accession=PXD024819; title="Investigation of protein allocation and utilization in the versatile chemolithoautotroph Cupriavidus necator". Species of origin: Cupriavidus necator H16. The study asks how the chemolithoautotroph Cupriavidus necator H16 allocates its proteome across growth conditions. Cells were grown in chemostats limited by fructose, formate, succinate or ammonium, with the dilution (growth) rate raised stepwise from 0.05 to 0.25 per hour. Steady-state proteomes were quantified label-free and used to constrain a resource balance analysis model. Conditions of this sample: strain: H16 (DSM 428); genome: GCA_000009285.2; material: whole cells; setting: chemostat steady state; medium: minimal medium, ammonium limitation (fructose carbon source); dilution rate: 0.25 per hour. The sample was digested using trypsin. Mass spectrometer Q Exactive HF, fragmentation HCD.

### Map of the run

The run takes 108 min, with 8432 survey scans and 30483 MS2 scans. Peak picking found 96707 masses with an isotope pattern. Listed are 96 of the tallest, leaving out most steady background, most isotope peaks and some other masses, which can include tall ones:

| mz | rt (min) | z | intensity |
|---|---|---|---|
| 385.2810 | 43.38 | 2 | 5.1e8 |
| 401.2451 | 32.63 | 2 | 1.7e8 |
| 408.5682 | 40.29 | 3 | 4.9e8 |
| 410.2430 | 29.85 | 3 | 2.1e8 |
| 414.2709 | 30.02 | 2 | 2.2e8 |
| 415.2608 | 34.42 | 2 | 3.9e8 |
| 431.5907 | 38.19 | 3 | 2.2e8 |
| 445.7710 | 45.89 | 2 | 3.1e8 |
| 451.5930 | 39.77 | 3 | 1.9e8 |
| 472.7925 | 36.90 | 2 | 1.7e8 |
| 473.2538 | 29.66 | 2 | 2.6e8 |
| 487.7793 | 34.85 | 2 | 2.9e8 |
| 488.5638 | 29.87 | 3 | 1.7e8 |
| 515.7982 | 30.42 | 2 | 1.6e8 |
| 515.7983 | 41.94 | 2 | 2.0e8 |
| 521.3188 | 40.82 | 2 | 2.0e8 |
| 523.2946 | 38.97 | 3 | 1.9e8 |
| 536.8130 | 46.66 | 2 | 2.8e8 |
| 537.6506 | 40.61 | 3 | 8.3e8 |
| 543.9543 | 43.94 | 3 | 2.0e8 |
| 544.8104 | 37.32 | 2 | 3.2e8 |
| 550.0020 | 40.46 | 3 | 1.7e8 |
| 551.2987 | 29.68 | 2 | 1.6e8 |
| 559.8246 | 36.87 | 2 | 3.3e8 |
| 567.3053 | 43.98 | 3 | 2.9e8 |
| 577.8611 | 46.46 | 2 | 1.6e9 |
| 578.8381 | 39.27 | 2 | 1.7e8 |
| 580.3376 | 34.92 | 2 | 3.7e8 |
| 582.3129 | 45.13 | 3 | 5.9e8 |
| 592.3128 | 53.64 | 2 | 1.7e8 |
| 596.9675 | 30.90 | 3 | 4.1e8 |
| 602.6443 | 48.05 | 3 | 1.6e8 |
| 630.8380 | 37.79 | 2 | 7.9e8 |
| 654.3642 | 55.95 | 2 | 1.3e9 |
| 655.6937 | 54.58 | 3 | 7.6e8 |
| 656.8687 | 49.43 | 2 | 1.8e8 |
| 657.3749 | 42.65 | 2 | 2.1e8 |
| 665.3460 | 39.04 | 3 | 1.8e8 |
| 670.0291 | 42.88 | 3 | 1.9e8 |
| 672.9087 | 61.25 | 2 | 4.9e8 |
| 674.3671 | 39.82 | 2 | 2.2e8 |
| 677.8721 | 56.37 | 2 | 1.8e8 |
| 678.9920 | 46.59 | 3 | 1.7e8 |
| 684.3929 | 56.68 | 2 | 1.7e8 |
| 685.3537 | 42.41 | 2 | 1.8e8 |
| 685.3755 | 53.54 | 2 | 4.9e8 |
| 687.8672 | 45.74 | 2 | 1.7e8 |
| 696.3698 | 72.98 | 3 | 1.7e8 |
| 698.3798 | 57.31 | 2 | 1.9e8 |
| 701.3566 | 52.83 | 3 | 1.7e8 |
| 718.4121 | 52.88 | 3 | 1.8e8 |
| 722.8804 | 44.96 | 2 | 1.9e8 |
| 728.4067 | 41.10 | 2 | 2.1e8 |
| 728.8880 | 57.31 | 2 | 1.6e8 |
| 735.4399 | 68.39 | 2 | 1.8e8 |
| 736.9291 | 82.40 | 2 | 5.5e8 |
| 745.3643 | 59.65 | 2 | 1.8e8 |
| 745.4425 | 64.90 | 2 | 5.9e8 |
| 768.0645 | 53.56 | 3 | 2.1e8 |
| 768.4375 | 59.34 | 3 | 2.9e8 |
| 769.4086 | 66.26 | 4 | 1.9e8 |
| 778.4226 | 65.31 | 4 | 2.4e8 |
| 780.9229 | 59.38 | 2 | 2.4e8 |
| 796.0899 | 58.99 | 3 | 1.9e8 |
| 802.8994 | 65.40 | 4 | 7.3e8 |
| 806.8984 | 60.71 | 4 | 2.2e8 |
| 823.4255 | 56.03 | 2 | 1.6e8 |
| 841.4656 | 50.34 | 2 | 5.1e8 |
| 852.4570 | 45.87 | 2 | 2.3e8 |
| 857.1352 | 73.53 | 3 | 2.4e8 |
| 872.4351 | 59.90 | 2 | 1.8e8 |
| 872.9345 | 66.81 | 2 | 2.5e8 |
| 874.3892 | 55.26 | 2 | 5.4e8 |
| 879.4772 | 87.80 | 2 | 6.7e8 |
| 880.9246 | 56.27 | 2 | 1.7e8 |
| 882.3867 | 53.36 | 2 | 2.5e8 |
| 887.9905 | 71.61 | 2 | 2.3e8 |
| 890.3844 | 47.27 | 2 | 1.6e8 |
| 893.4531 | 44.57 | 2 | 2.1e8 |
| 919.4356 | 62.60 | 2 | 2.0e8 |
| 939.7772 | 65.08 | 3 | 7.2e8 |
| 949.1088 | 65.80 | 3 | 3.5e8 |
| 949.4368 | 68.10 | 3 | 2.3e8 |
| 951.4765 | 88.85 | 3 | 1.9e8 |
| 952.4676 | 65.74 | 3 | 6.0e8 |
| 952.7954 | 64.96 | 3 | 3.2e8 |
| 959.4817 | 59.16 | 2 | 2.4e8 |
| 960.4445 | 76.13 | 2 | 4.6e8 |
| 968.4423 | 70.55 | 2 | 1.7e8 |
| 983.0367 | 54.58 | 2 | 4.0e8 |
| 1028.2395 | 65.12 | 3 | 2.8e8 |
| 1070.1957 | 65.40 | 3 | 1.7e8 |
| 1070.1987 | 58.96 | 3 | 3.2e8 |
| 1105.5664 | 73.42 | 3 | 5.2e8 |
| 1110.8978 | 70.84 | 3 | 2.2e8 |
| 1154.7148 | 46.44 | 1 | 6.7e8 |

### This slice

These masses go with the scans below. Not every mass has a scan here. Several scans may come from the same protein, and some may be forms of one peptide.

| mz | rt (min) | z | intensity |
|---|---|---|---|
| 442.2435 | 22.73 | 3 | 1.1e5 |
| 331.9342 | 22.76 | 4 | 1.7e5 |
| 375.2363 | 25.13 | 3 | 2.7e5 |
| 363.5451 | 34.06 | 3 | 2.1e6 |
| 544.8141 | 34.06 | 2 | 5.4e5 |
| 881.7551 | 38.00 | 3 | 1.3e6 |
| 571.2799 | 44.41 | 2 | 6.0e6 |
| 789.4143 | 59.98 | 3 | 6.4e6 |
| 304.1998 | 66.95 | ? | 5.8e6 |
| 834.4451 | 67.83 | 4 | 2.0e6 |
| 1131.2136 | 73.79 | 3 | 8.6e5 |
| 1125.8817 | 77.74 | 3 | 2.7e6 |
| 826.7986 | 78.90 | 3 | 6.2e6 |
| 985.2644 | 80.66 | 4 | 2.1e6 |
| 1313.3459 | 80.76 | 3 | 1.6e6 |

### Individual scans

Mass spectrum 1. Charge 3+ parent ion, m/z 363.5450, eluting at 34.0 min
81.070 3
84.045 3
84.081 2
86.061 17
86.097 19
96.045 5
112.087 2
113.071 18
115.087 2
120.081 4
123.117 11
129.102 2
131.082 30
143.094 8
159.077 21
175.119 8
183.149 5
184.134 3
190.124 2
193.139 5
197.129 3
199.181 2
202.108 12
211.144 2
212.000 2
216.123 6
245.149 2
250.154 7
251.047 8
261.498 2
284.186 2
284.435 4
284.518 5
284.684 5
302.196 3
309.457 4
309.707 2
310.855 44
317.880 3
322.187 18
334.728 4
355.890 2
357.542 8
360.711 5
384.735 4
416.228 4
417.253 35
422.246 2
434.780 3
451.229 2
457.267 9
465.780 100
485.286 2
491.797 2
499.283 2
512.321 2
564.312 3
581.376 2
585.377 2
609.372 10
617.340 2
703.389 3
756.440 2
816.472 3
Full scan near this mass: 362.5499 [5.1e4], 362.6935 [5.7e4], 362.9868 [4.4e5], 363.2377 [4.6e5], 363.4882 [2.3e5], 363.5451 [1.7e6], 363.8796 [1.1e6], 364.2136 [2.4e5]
Fragment annotation:
  84.045 immonium E-H2O
  86.097 immonium L/I
  112.087 immonium R-NH3
  120.081 immonium F
  131.082 a2
  159.077 b2
  175.119 y1
  183.149 int(PL-CO)
  211.144 int(PL)
  310.855 y7³⁺
  322.187 y2
  357.542 parent-H2O³⁺
  360.711 y5²⁺
  417.253 y6²⁺
  451.229 y3
  457.267 y7-NH3²⁺
  465.780 y7²⁺
  512.321 int(LRIE)
  564.312 y4
  609.372 int(PLRIE)
  703.389 y5-NH3
  756.440 int(PLRIEF)
  816.472 y6-NH3
Top hit: GTPLRIEFR
Confidence: 99%
From: GTPase Der (der, Q0K966)

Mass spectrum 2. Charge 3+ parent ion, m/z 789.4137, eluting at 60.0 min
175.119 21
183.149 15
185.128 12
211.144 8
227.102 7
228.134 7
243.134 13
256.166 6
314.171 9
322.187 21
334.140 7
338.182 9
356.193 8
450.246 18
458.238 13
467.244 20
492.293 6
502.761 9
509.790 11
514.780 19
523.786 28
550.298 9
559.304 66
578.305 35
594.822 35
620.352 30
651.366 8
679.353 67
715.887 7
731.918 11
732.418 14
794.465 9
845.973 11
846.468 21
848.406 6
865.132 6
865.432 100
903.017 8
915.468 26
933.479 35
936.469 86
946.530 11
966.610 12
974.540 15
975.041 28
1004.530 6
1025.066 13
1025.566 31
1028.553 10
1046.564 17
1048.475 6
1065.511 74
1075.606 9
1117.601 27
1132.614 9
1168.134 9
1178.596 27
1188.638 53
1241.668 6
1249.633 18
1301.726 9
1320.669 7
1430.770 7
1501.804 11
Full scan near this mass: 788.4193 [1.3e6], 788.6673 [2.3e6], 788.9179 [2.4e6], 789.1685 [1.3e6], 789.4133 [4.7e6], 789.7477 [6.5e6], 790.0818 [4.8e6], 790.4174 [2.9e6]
Fragment annotation:
  175.119 y1
  185.128 b2
  227.102 int(PE)
  243.134 int(LE)
  256.166 b3
  314.171 int(ALE)
  322.187 y2
  450.246 y3
  458.238 b10-H2O²⁺
  467.244 b10²⁺
  492.293 b5
  514.780 b11-H2O²⁺
  523.786 b11²⁺
  550.298 b12-H2O²⁺
  559.304 b12²⁺
  578.305 y4
  594.822 b13²⁺
  620.352 b7
  651.366 b14²⁺
  679.353 y5
  715.887 b15²⁺
  848.406 y6-NH3
  865.432 y6
  915.468 b10-H2O
  933.479 b10
  936.469 y7
  1028.553 b11-H2O
  1046.564 b11
  1065.511 y8
  1117.601 b12
  1178.596 y9
  1188.638 b13
  1249.633 y10
  1301.726 b14
  1320.669 y11
  1430.770 b15
  1501.804 b16
Top hit: ALAVHGAPESLAALEAWTQQFR
Confidence: 99%
From: Mannose-6-phosphate isomerase (H16_B1152, Q0K231)

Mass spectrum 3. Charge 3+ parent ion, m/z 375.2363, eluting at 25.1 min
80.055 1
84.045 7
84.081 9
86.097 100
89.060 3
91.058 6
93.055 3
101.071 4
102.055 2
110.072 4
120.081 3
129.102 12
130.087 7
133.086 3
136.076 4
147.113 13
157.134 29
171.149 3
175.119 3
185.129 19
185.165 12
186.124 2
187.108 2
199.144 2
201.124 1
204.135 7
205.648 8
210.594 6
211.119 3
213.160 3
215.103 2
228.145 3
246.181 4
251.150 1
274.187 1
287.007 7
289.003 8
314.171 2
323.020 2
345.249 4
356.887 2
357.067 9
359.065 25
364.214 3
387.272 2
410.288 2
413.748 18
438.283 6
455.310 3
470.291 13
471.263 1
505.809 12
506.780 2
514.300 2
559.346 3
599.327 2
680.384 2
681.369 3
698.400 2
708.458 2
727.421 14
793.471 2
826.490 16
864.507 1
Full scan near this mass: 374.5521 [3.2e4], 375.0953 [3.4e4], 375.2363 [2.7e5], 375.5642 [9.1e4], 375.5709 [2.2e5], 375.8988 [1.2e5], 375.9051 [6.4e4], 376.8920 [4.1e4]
Fragment annotation:
  84.081 immonium K-NH3
  86.097 immonium L/I
  129.102 y1-H2O
  130.087 y1-NH3
  147.113 y1
  157.134 a2
  185.129 b2
  185.165 int(IV-CO)
  186.124 y2-H2O
  187.108 y2-NH3
  204.135 y2
  213.160 int(IV)
  364.214 y7²⁺
  413.748 y8²⁺
  470.291 y9²⁺
  505.809 y10²⁺
  514.300 y5
  727.421 y7
  826.490 y8
Top hit: IAIVGRPNVGK
Confidence: 50%
Alternative assignments: IALVGRPNVGK (confidence 50%)
The I/L forms fit the peaks equally well.
From: GTPase Der (der, Q0K966)
Looks chimeric with: ARPLQDVVVK (3+), giving b2 228.145, y2 246.181, y3 345.249, b4 438.283, y5 559.346, b6 681.369

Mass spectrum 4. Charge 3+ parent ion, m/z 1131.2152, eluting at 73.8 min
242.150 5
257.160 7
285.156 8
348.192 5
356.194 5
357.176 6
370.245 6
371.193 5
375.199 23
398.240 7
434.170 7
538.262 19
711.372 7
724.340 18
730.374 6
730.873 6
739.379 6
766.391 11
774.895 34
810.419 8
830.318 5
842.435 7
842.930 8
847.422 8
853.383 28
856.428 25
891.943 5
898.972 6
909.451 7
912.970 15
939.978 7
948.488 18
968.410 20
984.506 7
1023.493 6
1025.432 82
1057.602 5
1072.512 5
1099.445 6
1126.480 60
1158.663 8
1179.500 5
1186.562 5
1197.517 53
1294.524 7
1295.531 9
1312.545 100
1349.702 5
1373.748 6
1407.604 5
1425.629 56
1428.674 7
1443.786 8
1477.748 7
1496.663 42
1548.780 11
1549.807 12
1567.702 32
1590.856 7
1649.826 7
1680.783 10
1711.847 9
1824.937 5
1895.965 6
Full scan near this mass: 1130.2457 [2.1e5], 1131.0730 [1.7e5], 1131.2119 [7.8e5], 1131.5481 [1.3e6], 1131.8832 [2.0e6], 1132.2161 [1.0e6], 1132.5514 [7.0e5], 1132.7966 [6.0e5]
Fragment annotation:
  242.150 int(LQ)
  257.160 a4
  285.156 b4
  348.192 int(AYL)
  356.194 int(LQN)
  370.245 a5
  371.193 int(AALD)
  375.199 y3
  398.240 b5
  538.262 y4
  724.340 y5
  730.374 b14-H2O²⁺
  730.873 b14-H2O²⁺ isotope
  739.379 b14²⁺
  774.895 b15²⁺
  847.422 b16-H2O²⁺
  853.383 y6
  856.428 b16²⁺
  912.970 b17²⁺
  939.978 b18-NH3²⁺
  948.488 b18²⁺
  968.410 y7
  1025.432 y8
  1126.480 y9
  1179.500 y10-H2O
  1197.517 y10
  1294.524 y11-H2O
  1295.531 y11-H2O isotope
  1312.545 y11
  1425.629 y12
  1477.748 b14
  1496.663 y13
  1548.780 b15
  1567.702 y14
  1680.783 y15
  1711.847 b16
  1824.937 b17
  1895.965 b18
Top hit: GAGVLQNPIM[+15.9949]HLTEAYLAALDATGDEWYAER
Confidence: 99%
From: Mannose-6-phosphate isomerase (H16_B1152, Q0K231)

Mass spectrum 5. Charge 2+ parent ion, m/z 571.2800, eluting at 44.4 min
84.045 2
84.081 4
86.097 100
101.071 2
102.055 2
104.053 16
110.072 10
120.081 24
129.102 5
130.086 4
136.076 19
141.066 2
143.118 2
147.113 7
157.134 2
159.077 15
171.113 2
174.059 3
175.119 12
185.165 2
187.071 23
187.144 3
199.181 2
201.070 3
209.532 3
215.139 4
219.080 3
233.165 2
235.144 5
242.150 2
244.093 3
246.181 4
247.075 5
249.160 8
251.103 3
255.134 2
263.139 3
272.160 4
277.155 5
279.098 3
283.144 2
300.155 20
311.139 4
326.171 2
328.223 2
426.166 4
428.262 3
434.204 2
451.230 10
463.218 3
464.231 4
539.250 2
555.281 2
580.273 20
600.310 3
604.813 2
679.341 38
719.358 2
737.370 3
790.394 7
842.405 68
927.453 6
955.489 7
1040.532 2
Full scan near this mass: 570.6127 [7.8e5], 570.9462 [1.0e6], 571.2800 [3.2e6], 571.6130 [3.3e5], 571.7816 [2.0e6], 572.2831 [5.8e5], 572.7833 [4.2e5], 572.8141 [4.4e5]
Fragment annotation:
  84.045 immonium E-H2O
  86.097 immonium L/I
  102.055 immonium E
  120.081 immonium F
  136.076 immonium Y
  159.077 a2
  175.119 y1
  187.071 b2
  235.144 int(YV-CO)
  249.160 int(IY-CO)
  263.139 int(YV)
  272.160 a3
  277.155 int(IY)
  300.155 b3
  434.204 y3-NH3
  451.230 y3
  463.218 b4
  539.250 int(YVEF)
  580.273 y4
  679.341 y5
  842.405 y6
  955.489 y7
Top hit: DAIYVEFER
Confidence: 99%
From: GTPase Der (der, Q0K966)

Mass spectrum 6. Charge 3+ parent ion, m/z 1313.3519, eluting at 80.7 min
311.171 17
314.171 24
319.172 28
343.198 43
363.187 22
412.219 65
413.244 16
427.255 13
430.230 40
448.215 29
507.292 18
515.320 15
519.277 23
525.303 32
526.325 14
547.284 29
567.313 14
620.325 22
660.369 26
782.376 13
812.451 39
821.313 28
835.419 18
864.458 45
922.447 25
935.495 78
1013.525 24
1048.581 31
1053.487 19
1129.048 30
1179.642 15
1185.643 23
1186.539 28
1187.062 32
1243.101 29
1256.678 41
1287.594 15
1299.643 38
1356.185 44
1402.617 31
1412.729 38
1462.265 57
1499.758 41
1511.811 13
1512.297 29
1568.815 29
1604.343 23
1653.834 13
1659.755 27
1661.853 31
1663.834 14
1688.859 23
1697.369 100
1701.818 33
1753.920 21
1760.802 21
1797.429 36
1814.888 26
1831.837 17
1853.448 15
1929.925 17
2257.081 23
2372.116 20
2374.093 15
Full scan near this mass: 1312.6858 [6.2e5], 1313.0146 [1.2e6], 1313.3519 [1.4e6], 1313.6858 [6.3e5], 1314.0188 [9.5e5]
Fragment annotation:
  319.172 y3
  343.198 b3
  412.219 b4-H2O
  430.230 b4
  448.215 y4
  525.303 b5-H2O
  547.284 y5
  620.325 y12-NH3²⁺
  660.369 y6
  864.458 y8
  935.495 y9
  1013.525 b10
  1048.581 y10
  1129.048 y21²⁺
  1185.643 y11
  1243.101 y23²⁺
  1256.678 y12
  1299.643 y24²⁺
  1356.185 y25²⁺
  1412.729 y26²⁺
  1462.265 y27²⁺
  1499.758 y14
  1511.811 y28²⁺
  1568.815 y29²⁺
  1604.343 y30²⁺
  1661.853 y31²⁺
  1688.859 y32-NH3²⁺
  1697.369 y32²⁺
  1701.818 y16
  1753.920 y33²⁺
  1797.429 y34²⁺
  1814.888 y17
  1929.925 y18
  2257.081 y21
  2372.116 y22
Top hit: TLQSIADANVVILLLDAQQDISDQDAHIAGFIVESGR isolated at M+2
Confidence: 99%
From: GTPase Der (der, Q0K966)

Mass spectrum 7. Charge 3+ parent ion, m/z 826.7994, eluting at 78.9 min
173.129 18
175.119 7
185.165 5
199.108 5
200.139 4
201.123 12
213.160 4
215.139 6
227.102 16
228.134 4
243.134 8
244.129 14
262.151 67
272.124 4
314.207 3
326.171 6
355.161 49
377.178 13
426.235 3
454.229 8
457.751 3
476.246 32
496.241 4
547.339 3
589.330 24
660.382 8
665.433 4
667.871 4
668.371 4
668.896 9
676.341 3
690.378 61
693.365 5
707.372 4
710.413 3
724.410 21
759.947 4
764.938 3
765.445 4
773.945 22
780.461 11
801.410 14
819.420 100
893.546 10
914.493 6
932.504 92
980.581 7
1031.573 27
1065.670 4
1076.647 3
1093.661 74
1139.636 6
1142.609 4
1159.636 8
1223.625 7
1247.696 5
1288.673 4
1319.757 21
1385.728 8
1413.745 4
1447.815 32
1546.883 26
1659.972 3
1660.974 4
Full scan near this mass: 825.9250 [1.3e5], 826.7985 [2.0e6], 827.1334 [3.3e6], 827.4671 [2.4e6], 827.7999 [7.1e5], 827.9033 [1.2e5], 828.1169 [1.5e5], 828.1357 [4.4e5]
Fragment annotation: nothing assigned
Top hit: unknown

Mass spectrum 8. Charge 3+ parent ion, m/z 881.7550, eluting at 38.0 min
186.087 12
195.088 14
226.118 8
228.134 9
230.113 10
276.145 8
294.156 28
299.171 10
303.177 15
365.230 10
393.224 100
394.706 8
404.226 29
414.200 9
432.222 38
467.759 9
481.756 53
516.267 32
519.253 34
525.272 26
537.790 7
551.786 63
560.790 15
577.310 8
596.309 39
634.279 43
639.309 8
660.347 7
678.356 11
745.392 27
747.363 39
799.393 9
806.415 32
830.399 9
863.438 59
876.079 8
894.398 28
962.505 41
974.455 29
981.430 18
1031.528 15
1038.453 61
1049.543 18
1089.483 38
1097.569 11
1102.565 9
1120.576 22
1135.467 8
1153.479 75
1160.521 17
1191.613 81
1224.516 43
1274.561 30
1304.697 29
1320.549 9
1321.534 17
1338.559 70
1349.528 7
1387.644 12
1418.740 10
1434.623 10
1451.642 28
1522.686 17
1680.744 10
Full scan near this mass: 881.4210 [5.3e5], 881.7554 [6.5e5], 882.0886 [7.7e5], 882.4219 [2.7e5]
Fragment annotation:
  186.087 int(QG)
  195.088 b2
  228.134 int(LN)
  230.113 int(TQ)
  276.145 b3-H2O
  294.156 b3
  299.171 int(ALN)
  303.177 y2
  365.230 a4
  393.224 b4
  394.706 b8-H2O²⁺
  404.226 y3
  414.200 int(PSTQ)
  432.222 b9²⁺
  481.756 b10²⁺
  516.267 b11-H2O²⁺
  519.253 y4
  525.272 b11²⁺
  551.786 b12-H2O²⁺
  560.790 b12²⁺
  577.310 b6
  596.309 b13²⁺
  634.279 y5
  660.347 b7-H2O
  678.356 b7
  745.392 b16²⁺
  747.363 y6
  806.415 b8
  830.399 y7-CH4SO
  863.438 b9
  894.398 y7
  962.505 b10
  974.455 y9-CH4SO
  981.430 y8
  1031.528 b11-H2O
  1038.453 y9
  1049.543 b11
  1089.483 y10-CH4SO
  1102.565 b12-H2O
  1120.576 b12
  1135.467 y10-H2O
  1153.479 y10
  1160.521 y11-CH4SO
  1191.613 b13
  1224.516 y11
  1274.561 y12-CH4SO
  1304.697 b14
  1320.549 y12-H2O
  1321.534 y12-NH3
  1338.559 y12
  1387.644 y13-CH4SO
  1418.740 b15
  1434.623 y13-NH3
  1451.642 y13
  1522.686 y14
  1680.744 y16
Top hit: HGVVPSTQGVSAALNADGSM[+15.9949]LDDTQR isolated at M+1
Confidence: 99%
From: Mannose-6-phosphate isomerase (H16_B1152, Q0K231)

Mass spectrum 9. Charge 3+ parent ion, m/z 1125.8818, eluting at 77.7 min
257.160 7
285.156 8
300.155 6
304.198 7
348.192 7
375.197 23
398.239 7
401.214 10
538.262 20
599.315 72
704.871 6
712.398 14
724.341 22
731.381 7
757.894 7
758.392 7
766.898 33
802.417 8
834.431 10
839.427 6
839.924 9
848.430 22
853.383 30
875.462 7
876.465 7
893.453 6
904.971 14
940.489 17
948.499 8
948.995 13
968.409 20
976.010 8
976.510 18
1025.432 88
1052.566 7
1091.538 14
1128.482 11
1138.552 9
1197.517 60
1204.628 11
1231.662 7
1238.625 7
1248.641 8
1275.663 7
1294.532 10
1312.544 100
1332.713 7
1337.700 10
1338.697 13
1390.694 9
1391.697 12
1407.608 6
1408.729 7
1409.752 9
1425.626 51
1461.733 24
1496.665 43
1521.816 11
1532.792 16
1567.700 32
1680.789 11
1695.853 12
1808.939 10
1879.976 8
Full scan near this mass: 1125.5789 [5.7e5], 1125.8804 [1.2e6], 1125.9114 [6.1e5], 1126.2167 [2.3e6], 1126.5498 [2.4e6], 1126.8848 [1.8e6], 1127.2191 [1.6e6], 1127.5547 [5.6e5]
Against scan 4, this peptide measures about 16.00 Da lighter. The peaks in common include scan 4's y7, y8, y10, y11, y12, y13, y14 and y15. Shifted by that mass, divided by the ion's charge: that scan's b14²⁺ to 731.381, b15 to 1532.792, b15²⁺ to 766.898, b16 to 1695.853, b16²⁺ to 848.430.
Fragment annotation:
  257.160 a4
  285.156 b4
  300.155 int(ALD)
  348.192 int(AYL)
  375.197 y3
  398.239 b5
  538.262 y4
  724.341 y5
  731.381 b14²⁺
  757.894 b15-H2O²⁺
  758.392 b15-NH3²⁺
  766.898 b15²⁺
  839.427 b16-H2O²⁺
  839.924 b16-NH3²⁺
  848.430 b16²⁺
  853.383 y6
  904.971 b17²⁺
  940.489 b18²⁺
  968.409 y7
  976.010 b19²⁺
  1025.432 y8
  1197.517 y10
  1204.628 b24²⁺
  1231.662 b12
  1294.532 y11-H2O
  1312.544 y11
  1332.713 b13
  1407.608 y12-H2O
  1425.626 y12
  1496.665 y13
  1532.792 b15
  1567.700 y14
  1680.789 y15
  1695.853 b16
  1808.939 b17
  1879.976 b18
Top hit: GAGVLQNPIMHLTEAYLAALDATGDEWYAER
Confidence: 99%
From: Mannose-6-phosphate isomerase (H16_B1152, Q0K231)

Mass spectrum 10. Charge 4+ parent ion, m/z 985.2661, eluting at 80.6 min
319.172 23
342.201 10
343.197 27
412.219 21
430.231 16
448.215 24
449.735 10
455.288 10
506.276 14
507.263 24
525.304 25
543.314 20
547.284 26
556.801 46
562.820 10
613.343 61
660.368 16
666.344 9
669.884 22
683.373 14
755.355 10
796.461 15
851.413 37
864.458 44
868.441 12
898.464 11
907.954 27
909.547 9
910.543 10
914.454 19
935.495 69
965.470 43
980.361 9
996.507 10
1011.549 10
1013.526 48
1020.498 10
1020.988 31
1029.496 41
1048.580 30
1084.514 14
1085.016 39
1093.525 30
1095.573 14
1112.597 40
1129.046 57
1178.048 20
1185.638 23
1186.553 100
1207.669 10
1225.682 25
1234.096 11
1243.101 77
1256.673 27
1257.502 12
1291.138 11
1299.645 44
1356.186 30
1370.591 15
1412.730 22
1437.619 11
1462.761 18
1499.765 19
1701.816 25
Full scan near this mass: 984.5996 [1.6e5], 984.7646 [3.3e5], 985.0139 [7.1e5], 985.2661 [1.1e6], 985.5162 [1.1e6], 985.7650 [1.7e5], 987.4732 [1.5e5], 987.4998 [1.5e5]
Fragment annotation:
  319.172 y3
  342.201 int(LLD)
  343.197 b3
  412.219 b4-H2O
  430.231 b4
  448.215 y4
  455.288 int(LLLD)
  525.304 b5-H2O
  543.314 b5
  547.284 y5
  660.368 y6
  851.413 y16²⁺
  864.458 y8
  907.954 y17²⁺
  914.454 b9
  935.495 y9
  965.470 y18²⁺
  996.507 b10-NH3
  1013.526 b10
  1020.498 y19-H2O²⁺
  1020.988 y19-NH3²⁺
  1029.496 y19²⁺
  1048.580 y10
  1084.514 y20-H2O²⁺
  1085.016 y20-NH3²⁺
  1093.525 y20²⁺
  1095.573 b11-NH3
  1112.597 b11
  1129.046 y21²⁺
  1178.048 y22-NH3²⁺
  1185.638 y11
  1186.553 y22²⁺
  1207.669 b12-H2O
  1225.682 b12
  1234.096 y23-H2O²⁺
  1243.101 y23²⁺
  1256.673 y12
  1291.138 y24-NH3²⁺
  1299.645 y24²⁺
  1356.186 y25²⁺
  1412.730 y26²⁺
  1499.765 y14
  1701.816 y16
Top hit: TLQSIADANVVILLLDAQQDISDQDAHIAGFIVESGR isolated at M+2
Confidence: 99%
From: GTPase Der (der, Q0K966)

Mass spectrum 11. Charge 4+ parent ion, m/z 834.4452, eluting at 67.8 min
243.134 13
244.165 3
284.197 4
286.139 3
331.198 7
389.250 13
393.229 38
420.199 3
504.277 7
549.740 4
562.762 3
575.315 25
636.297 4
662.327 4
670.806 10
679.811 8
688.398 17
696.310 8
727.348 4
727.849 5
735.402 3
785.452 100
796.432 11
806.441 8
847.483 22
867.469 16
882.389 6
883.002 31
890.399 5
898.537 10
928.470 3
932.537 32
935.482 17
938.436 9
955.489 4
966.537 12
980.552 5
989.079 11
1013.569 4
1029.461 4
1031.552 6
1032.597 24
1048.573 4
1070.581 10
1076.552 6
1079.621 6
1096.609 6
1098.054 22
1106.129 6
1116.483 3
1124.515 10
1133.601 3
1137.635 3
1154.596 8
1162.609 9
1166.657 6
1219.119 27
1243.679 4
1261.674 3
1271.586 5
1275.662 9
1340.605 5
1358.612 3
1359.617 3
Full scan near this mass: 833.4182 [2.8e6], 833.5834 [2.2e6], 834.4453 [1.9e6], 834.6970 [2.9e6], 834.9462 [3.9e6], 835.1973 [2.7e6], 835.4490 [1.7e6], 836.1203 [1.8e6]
Fragment annotation:
  243.134 b2
  284.197 int(LVA)
  286.139 int(LGD)
  389.250 y3
  393.229 y7²⁺
  420.199 int(PGHQ)
  504.277 y4
  562.762 b9²⁺
  575.315 y5
  636.297 b10²⁺
  662.327 b6
  670.806 b11-H2O²⁺
  679.811 b11²⁺
  688.398 y6
  696.310 int(PGHQFE)
  727.348 b12-H2O²⁺
  727.849 b12-H2O²⁺ isotope
  785.452 y7
  847.483 y16²⁺
  883.002 y17²⁺
  898.537 y8
  932.537 y18²⁺
  938.436 b8
  989.079 y19²⁺
  1013.569 y9
  1031.552 y28³⁺
  1032.597 y20²⁺
  1070.581 y10
  1076.552 b19²⁺
  1106.129 y21²⁺
  1124.515 b9
  1219.119 b22²⁺
  1271.586 b10
  1275.662 b23²⁺
  1340.605 b11-H2O
  1358.612 b11
  1359.617 b11 isotope
Top hit: IEPGHQFEWFSLVAGRPSLLGDLPLADTLR
Confidence: 99%
From: Mannose-6-phosphate isomerase (H16_B1152, Q0K231)

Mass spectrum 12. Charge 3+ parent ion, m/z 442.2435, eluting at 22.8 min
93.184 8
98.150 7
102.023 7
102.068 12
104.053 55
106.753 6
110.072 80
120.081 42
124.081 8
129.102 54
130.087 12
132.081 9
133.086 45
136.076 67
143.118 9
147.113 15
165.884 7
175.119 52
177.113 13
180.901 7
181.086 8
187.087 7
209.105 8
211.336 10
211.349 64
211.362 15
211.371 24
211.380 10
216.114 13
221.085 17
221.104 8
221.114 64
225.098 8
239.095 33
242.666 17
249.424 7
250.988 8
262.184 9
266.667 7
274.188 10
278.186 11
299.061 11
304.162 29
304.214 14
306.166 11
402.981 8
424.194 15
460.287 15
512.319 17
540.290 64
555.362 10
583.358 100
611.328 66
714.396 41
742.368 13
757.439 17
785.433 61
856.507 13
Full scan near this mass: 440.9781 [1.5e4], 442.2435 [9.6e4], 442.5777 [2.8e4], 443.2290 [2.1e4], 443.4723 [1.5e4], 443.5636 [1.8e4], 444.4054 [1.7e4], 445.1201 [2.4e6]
Fragment annotation:
  104.053 immonium M
  110.072 immonium H
  175.119 y1
  221.114 y3²⁺
  304.162 y2
  306.166 y5²⁺
  424.194 y3-NH3
  512.319 b4
  540.290 y4
  555.362 a5
  583.358 b5
  611.328 y5
  714.396 b6
  742.368 y6
  757.439 a7
  785.433 b7
Top hit: LREIAMAVHER
Confidence: 99%
From: Mannose-6-phosphate isomerase (H16_B1152, Q0K231)

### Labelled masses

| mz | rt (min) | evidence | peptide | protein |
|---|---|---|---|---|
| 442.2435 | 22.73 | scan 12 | LREIAMAVHER | Mannose-6-phosphate isomerase (Q0K231) |
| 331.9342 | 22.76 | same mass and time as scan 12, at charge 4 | LREIAMAVHER | Mannose-6-phosphate isomerase (Q0K231) |
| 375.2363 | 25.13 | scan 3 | IAIVGRPNVGK (I or L uncertain) | der |
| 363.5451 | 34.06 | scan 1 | GTPLRIEFR | der |
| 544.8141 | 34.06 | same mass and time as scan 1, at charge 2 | GTPLRIEFR | der |
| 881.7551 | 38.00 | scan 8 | HGVVPSTQGVSAALNADGSM[+15.9949]LDDTQR isolated at M+1 | Mannose-6-phosphate isomerase (Q0K231) |
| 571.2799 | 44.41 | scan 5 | DAIYVEFER | der |
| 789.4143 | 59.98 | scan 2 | ALAVHGAPESLAALEAWTQQFR | Mannose-6-phosphate isomerase (Q0K231) |
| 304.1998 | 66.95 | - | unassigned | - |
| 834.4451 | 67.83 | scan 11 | IEPGHQFEWFSLVAGRPSLLGDLPLADTLR | Mannose-6-phosphate isomerase (Q0K231) |
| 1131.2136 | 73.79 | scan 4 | GAGVLQNPIM[+15.9949]HLTEAYLAALDATGDEWYAER | Mannose-6-phosphate isomerase (Q0K231) |
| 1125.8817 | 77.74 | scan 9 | GAGVLQNPIMHLTEAYLAALDATGDEWYAER | Mannose-6-phosphate isomerase (Q0K231) |
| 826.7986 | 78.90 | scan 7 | unassigned | - |
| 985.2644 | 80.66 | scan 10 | TLQSIADANVVILLLDAQQDISDQDAHIAGFIVESGR isolated at M+2 | der |
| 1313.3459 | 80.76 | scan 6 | TLQSIADANVVILLLDAQQDISDQDAHIAGFIVESGR isolated at M+2 | der |

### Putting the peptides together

- Scans 1, 3, 5, 6 and 10: 4 peptides of GTPase Der (der, Q0K966). These scans cover residues 14-24, 226-234, 265-301 and 437-445 of its 456 residues.
- Scans 2, 4, 8, 9, 11 and 12: 5 peptides of Mannose-6-phosphate isomerase (H16_B1152, Q0K231). These scans cover residues 167-208, 229-258, 267-292 and 302-323 of its 376 residues.